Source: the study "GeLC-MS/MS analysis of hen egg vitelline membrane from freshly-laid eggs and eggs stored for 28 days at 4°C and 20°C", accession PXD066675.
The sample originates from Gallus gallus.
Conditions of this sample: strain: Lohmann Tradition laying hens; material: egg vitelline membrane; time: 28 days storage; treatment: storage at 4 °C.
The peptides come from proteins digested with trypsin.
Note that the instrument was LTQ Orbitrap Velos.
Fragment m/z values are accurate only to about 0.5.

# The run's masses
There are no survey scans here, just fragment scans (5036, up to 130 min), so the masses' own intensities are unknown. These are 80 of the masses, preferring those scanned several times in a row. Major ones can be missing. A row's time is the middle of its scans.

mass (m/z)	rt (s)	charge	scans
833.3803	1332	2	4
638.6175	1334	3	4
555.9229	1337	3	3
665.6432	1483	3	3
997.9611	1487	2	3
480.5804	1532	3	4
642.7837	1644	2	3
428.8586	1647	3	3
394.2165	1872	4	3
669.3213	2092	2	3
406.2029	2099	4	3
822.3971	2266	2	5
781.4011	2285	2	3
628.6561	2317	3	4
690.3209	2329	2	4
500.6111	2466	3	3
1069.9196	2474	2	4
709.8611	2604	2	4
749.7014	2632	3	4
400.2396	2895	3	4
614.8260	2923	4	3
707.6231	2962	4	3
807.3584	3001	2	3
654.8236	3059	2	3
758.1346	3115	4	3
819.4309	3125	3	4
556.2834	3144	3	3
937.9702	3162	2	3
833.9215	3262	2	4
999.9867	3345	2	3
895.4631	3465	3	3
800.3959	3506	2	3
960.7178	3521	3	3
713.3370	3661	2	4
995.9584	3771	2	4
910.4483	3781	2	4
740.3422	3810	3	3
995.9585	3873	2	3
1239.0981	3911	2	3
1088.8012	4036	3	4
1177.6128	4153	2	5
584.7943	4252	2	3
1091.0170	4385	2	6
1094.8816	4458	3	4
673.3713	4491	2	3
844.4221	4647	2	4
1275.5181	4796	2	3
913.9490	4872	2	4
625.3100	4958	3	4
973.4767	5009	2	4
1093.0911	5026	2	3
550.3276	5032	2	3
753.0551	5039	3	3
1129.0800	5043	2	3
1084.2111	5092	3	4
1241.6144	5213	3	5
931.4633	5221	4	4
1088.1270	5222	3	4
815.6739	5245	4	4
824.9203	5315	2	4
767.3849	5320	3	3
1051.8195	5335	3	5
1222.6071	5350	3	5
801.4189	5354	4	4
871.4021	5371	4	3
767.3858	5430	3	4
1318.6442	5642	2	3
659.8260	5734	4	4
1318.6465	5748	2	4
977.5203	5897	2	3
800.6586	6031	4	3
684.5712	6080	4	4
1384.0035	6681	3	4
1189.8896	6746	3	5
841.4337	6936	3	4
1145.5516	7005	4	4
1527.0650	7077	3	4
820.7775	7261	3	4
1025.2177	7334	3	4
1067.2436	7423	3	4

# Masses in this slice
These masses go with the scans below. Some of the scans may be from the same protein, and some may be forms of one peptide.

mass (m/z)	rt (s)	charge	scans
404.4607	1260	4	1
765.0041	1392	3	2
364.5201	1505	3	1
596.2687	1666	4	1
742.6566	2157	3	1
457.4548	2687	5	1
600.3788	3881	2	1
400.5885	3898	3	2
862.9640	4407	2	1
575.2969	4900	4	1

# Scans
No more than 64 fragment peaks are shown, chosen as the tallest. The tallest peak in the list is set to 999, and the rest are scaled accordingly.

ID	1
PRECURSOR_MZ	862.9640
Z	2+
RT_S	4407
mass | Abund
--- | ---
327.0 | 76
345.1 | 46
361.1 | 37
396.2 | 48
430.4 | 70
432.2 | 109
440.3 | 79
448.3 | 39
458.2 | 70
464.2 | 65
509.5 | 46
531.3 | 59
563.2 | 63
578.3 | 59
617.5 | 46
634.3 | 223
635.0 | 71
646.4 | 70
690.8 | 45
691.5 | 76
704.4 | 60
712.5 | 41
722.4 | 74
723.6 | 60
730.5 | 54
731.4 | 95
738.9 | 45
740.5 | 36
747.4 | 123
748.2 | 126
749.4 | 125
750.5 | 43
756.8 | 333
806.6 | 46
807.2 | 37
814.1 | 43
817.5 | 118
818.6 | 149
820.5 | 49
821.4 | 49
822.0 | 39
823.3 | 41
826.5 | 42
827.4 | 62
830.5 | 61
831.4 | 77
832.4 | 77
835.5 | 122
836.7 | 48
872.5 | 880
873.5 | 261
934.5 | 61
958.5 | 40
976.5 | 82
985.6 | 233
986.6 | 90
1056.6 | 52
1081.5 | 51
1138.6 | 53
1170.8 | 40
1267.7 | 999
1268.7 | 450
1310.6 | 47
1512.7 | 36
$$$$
Assignments: 646.4 -> y5, 872.5 -> y7 +PE, 985.6 -> y8 +L, 1056.6 -> y9 +A, 1170.8 -> y10 +N, 1267.7 -> y11 +P, 634.3 -> y11²⁺, 806.6 -> y15²⁺, 345.1 -> b4, 458.2 -> b5 +I, 740.5 -> b8 +PNA, 440.3 -> b5-H2O, 722.4 -> b8-H2O, 835.5 -> b9-H2O, 430.4 -> a5, 712.5 -> a8, 836.7 -> b9-H2O isotope, 873.5 -> y7 isotope, 986.6 -> y8 isotope, 1268.7 -> y11 isotope
Interpretation: ISGSIPNALPEQTELR - 99%
Protein: Angiopoietin-related protein 3 (ANGPTL3, A0A8V0ZPK2)

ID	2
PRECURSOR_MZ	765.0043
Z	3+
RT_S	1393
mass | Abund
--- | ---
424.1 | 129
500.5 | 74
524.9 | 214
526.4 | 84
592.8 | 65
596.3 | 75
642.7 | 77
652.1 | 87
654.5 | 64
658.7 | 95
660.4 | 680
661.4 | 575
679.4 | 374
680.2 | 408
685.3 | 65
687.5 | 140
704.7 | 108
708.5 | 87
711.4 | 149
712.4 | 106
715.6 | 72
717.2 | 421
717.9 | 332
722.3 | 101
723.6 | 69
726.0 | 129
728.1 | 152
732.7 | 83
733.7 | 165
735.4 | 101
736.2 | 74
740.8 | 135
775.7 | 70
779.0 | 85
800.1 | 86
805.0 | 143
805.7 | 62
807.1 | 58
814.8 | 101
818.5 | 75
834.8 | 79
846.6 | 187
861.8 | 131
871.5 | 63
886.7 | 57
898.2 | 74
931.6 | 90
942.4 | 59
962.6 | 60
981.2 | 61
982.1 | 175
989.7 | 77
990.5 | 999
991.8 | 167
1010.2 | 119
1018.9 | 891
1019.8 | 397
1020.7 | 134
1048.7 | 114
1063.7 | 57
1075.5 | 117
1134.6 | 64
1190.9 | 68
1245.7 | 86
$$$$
Assignments: 500.5 -> y5, 660.4 -> y6 +C[+57.0215], 846.6 -> y8 +AD, 524.9 -> y10²⁺ +SD, 805.0 -> y14²⁺, 861.8 -> y15²⁺ +L, 1018.9 -> y18²⁺ +GPC[+57.0215], 679.4 -> y18³⁺, 1075.5 -> y19²⁺ +L, 717.2 -> y19³⁺, 685.3 -> b7, 1245.7 -> b11, 1010.2 -> b19²⁺, 942.4 -> a9
Interpretation: GSLGPC[+57.0215]LERC[+57.0215]DSDADC[+57.0215]PGAKK - 99%
Protein: WAP four-disulfide core domain 2 (WFDC2, A0A8V0YTD7)

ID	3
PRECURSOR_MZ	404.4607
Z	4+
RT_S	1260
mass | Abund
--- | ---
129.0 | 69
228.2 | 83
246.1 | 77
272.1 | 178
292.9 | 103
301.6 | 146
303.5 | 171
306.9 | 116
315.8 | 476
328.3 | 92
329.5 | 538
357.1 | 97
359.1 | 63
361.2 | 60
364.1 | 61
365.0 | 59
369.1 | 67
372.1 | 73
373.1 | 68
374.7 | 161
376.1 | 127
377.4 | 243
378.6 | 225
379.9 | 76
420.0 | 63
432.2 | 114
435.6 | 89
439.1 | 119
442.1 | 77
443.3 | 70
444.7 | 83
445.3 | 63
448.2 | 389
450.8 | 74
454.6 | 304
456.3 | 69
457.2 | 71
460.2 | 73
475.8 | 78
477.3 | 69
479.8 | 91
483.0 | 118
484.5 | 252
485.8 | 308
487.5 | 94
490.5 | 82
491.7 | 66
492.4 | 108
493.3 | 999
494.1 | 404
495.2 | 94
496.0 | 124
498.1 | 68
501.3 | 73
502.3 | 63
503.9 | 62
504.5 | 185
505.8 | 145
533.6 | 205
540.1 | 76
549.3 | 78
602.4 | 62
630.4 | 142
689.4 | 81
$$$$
Assignments: 272.1 -> y2 +PR, 432.2 -> y3 +C[+57.0215], 602.4 -> y5 +GL, 689.4 -> y6 +S, 444.7 -> y8²⁺ +AK, 493.3 -> y9²⁺ +P, 329.5 -> y9³⁺, 448.2 -> y12³⁺ +RAE, 485.8 -> y13³⁺ +L, 501.3 -> b4, 630.4 -> b5 +E, 315.8 -> b5²⁺, 246.1 -> a2
Interpretation: C[+57.0215]LRAEPAKSGLC[+57.0215]PR - 99%
Protein: WAP four-disulfide core domain 2 (WFDC2, A0A8V0YTD7)

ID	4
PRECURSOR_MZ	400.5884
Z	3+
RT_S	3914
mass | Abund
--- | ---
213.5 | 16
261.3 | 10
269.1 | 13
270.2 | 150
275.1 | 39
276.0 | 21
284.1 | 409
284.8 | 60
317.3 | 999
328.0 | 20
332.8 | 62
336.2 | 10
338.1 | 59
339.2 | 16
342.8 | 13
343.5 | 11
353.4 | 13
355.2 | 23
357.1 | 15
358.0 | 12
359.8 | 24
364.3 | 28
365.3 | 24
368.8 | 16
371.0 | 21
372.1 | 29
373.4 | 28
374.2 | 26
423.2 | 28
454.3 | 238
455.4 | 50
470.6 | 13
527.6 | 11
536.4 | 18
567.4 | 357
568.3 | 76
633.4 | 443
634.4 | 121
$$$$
Assignments: 423.2 -> y3 +YLK, 633.4 -> y5 +PI, 317.3 -> y5²⁺, 454.3 -> b4, 567.4 -> b5 +L, 284.1 -> b5²⁺, 332.8 -> b6²⁺ +P, 455.4 -> b4 isotope, 568.3 -> b5 isotope, 634.4 -> y5 isotope
Interpretation: SRPILPIYLK - 99%
Protein: Ovalbumin-related protein X (SERPINB14C) (OVALX, A0A8V0YAS0)

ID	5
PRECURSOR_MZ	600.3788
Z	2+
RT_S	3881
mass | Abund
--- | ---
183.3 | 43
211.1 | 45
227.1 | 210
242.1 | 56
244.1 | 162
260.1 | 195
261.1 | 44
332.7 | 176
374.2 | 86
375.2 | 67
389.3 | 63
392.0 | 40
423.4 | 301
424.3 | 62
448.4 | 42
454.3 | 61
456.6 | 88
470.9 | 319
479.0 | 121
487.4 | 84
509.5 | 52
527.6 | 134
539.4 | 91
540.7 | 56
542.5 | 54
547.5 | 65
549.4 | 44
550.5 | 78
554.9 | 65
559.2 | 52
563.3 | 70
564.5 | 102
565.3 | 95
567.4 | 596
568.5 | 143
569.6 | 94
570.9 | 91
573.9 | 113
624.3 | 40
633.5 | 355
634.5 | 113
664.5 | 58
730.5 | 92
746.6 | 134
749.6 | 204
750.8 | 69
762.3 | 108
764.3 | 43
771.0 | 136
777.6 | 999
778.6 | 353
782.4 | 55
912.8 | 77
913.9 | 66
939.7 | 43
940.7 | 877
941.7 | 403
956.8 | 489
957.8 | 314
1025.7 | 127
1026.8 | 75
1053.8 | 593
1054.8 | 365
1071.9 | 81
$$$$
The same neutral mass as scan 4, at another charge. The peaks in common include that scan's b4, b5, y3 and y5.
Assignments: 423.4 -> y3 +YLK, 633.5 -> y5 +PI, 746.6 -> y6 +L, 956.8 -> y8 +PI, 479.0 -> y8²⁺, 244.1 -> b2 +SR, 454.3 -> b4 +PI, 567.4 -> b5 +L, 664.5 -> b6 +P, 777.6 -> b7 +I, 940.7 -> b8 +Y, 470.9 -> b8²⁺, 1053.8 -> b9 +L, 527.6 -> b9²⁺, 939.7 -> y8-NH3, 227.1 -> b2-NH3, 549.4 -> b5-H2O, 550.5 -> b5-NH3, 539.4 -> a5, 749.6 -> a7, 1025.7 -> a9, 424.3 -> y3 isotope, 568.5 -> b5 isotope, 634.5 -> y5 isotope, 778.6 -> b7 isotope, 941.7 -> b8 isotope, 957.8 -> y8 isotope, 1054.8 -> b9 isotope
Interpretation: SRPILPIYLK - 99%
Protein: Ovalbumin-related protein X (SERPINB14C) (OVALX, A0A8V0YAS0)

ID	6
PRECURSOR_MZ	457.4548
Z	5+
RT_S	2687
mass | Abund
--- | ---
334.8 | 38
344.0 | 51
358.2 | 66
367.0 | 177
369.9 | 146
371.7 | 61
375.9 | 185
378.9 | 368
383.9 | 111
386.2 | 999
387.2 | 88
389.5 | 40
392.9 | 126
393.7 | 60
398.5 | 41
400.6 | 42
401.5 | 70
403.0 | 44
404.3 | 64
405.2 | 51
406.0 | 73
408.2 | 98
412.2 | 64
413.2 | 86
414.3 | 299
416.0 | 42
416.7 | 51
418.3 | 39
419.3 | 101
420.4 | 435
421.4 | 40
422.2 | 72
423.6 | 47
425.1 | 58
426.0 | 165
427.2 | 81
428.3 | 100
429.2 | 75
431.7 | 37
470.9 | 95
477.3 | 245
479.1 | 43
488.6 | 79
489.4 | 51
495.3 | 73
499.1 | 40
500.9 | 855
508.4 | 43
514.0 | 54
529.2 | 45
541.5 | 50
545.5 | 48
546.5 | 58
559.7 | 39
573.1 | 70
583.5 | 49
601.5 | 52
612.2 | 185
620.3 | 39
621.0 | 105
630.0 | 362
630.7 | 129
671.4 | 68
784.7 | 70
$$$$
Assignments: 630.0 -> y12²⁺, 420.4 -> y12³⁺, 477.3 -> y14³⁺ +GL, 500.9 -> y15³⁺ +A, 671.4 -> b6, 392.9 -> b7²⁺ +I, 428.3 -> b8²⁺ +A, 621.0 -> y12-H2O²⁺
Interpretation: ALHFDSIAGLGGSTQTKVQKPK - 90%
Protein: Ovalbumin-related protein X (SERPINB14C) (OVALX, A0A8V0YAS0)

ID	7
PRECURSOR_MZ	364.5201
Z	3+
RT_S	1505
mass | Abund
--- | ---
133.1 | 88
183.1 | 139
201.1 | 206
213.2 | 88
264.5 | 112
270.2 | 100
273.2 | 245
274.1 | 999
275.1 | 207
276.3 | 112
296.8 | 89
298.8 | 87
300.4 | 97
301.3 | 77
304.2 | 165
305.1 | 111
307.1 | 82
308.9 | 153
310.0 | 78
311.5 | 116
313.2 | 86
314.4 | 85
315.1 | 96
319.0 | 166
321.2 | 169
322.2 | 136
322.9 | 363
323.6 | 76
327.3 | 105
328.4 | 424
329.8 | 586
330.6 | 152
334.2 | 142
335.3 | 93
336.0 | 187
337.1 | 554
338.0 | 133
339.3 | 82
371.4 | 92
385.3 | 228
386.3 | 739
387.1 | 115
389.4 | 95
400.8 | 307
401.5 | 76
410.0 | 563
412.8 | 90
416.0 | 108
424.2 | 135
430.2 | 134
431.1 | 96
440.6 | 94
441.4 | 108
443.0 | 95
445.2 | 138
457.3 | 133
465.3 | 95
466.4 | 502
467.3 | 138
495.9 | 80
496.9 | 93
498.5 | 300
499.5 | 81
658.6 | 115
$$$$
Assignments: 274.1 -> y2 +VR, 389.4 -> y3 +D, 273.2 -> y4²⁺ +R, 329.8 -> y5²⁺ +L, 386.3 -> y6²⁺ +L, 466.4 -> y7²⁺ +C[+57.0215], 321.2 -> b2 +C[+57.0215]C[+57.0215], 410.0 -> b6²⁺, 400.8 -> b6-H2O²⁺, 133.1 -> a1
Interpretation: C[+57.0215]C[+57.0215]LLRDVR - 99%
Protein: WAP four-disulfide core domain 2 (WFDC2, A0A8V0YTD7)

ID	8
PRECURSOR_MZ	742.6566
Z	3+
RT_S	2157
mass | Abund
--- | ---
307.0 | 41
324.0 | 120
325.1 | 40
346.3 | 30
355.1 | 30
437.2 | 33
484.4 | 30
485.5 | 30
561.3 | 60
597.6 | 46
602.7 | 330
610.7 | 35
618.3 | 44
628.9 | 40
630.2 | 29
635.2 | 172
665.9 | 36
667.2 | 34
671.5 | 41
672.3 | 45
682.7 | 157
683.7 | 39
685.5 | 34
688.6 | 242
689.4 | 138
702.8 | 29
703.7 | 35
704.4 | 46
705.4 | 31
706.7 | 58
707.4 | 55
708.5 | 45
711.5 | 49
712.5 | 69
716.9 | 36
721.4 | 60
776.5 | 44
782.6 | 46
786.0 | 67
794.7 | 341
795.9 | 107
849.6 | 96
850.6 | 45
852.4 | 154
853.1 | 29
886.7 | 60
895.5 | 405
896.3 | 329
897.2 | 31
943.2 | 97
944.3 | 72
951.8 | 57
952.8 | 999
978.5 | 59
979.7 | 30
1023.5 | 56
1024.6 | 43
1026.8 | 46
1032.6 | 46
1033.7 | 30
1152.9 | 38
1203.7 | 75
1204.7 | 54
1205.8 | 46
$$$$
Assignments: 561.3 -> y4, 721.4 -> y5 +C[+57.0215], 849.6 -> y6 +K, 978.5 -> y7 +E, 1203.7 -> y10 +PGA, 602.7 -> y10²⁺, 794.7 -> y13²⁺ +HSC[+57.0215], 852.4 -> y14²⁺ +D, 895.5 -> y15²⁺ +S, 635.2 -> y16³⁺ +L, 688.6 -> y17³⁺ +C[+57.0215], 324.0 -> b2 +YC[+57.0215], 437.2 -> b3 +L, 776.5 -> b6 +SDH, 943.2 -> y16-H2O²⁺, 850.6 -> y6 isotope, 1204.7 -> y10 isotope
Interpretation: YC[+57.0215]LSDHSC[+57.0215]PGAEKC[+57.0215]C[+57.0215]LLR - 99%
Protein: WAP four-disulfide core domain 2 (WFDC2, A0A8V0YTD7)

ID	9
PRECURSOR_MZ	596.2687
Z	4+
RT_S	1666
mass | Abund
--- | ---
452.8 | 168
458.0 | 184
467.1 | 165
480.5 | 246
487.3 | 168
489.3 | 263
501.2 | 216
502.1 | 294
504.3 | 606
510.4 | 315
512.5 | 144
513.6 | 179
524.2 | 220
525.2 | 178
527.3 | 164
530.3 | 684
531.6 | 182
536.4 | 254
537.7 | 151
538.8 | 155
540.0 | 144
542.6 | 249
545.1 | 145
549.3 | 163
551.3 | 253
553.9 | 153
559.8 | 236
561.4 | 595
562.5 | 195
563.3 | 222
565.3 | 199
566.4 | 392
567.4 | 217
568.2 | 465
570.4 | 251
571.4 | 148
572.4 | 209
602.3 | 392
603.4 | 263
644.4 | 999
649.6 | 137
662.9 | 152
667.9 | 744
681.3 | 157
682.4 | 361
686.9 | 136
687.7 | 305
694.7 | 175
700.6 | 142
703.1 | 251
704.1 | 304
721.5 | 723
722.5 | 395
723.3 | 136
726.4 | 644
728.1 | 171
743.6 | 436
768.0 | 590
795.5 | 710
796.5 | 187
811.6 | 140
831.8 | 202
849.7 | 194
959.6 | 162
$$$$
Relative to scan 8, this peptide measures about 156.10 Da heavier. Recurring here: scan 8's y4, y5, y6 and y10²⁺.
Assignments: 561.4 -> y4, 721.5 -> y5 +C[+57.0215], 849.7 -> y6 +K, 553.9 -> y9²⁺ +GAE, 602.3 -> y10²⁺ +P, 682.4 -> y11²⁺ +C[+57.0215], 530.3 -> y13³⁺ +HS, 795.5 -> b6, 510.4 -> b8²⁺ +HS, 703.1 -> b12²⁺, 831.8 -> b14²⁺ +EK, 562.5 -> y4 isotope, 722.5 -> y5 isotope, 796.5 -> b6 isotope
Interpretation: RYC[+57.0215]LSDHSC[+57.0215]PGAEKC[+57.0215]C[+57.0215]LLR - 99%
Protein: WAP four-disulfide core domain 2 (WFDC2, A0A8V0YTD7)

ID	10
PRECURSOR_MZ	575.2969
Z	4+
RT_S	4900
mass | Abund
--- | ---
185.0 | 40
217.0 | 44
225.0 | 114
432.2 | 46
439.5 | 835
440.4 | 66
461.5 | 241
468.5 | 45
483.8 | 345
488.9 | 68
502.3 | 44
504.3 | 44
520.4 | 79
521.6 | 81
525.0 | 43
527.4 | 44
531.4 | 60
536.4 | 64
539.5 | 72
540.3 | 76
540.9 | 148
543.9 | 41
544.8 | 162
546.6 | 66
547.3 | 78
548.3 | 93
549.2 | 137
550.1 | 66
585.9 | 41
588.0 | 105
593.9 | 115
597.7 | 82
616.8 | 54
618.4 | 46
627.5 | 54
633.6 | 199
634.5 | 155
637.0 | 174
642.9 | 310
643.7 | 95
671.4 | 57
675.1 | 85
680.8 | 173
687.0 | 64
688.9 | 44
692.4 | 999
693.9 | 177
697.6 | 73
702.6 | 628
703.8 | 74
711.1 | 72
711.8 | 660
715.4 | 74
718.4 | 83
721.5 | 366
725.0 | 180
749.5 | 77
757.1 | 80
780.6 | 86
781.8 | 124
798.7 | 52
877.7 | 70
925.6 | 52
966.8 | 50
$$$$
Assignments: 520.4 -> y4, 633.6 -> y5 +L, 780.6 -> y6 +F, 877.7 -> y7 +P, 439.5 -> y7²⁺, 544.8 -> y13³⁺, 692.4 -> y17³⁺, 721.5 -> y18³⁺ +S, 225.0 -> b2 +HS, 711.8 -> b12²⁺, 593.9 -> b15³⁺ +PFL, 718.4 -> b18³⁺ +FLI, 540.9 -> b9-H2O²⁺, 702.6 -> b12-H2O²⁺, 588.0 -> y14³⁺ or b15-H2O³⁺, 642.9 -> b11²⁺ or b16³⁺
Interpretation: HSPESEQFRADHPFLFLIK - 99%
Protein: Ovalbumin-related protein X (SERPINB14C) (OVALX, A0A8V0YAS0)

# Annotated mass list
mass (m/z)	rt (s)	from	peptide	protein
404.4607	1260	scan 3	C[+57.0215]LRAEPAKSGLC[+57.0215]PR	WFDC2
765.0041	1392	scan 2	GSLGPC[+57.0215]LERC[+57.0215]DSDADC[+57.0215]PGAKK	WFDC2
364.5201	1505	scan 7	C[+57.0215]C[+57.0215]LLRDVR	WFDC2
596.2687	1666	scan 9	RYC[+57.0215]LSDHSC[+57.0215]PGAEKC[+57.0215]C[+57.0215]LLR	WFDC2
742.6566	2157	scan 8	YC[+57.0215]LSDHSC[+57.0215]PGAEKC[+57.0215]C[+57.0215]LLR	WFDC2
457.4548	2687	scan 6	ALHFDSIAGLGGSTQTKVQKPK	OVALX
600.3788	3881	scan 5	SRPILPIYLK	OVALX
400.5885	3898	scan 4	SRPILPIYLK	OVALX
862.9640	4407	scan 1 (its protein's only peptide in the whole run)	ISGSIPNALPEQTELR	ANGPTL3 (rests on one peptide)
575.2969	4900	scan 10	HSPESEQFRADHPFLFLIK	OVALX

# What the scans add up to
- Scans 2, 3, 7, 8 and 9: 5 peptides of WAP four-disulfide core domain 2 (WFDC2, A0A8V0YTD7). These scans cover residues 75-96, 134-147 and 198-218 of its 282 residues.
- Scans 4, 5, 6 and 10: 3 peptides of Ovalbumin-related protein X (SERPINB14C) (OVALX, A0A8V0YAS0). These scans cover residues 111-132, 170-179 and 413-431 of its 447 residues.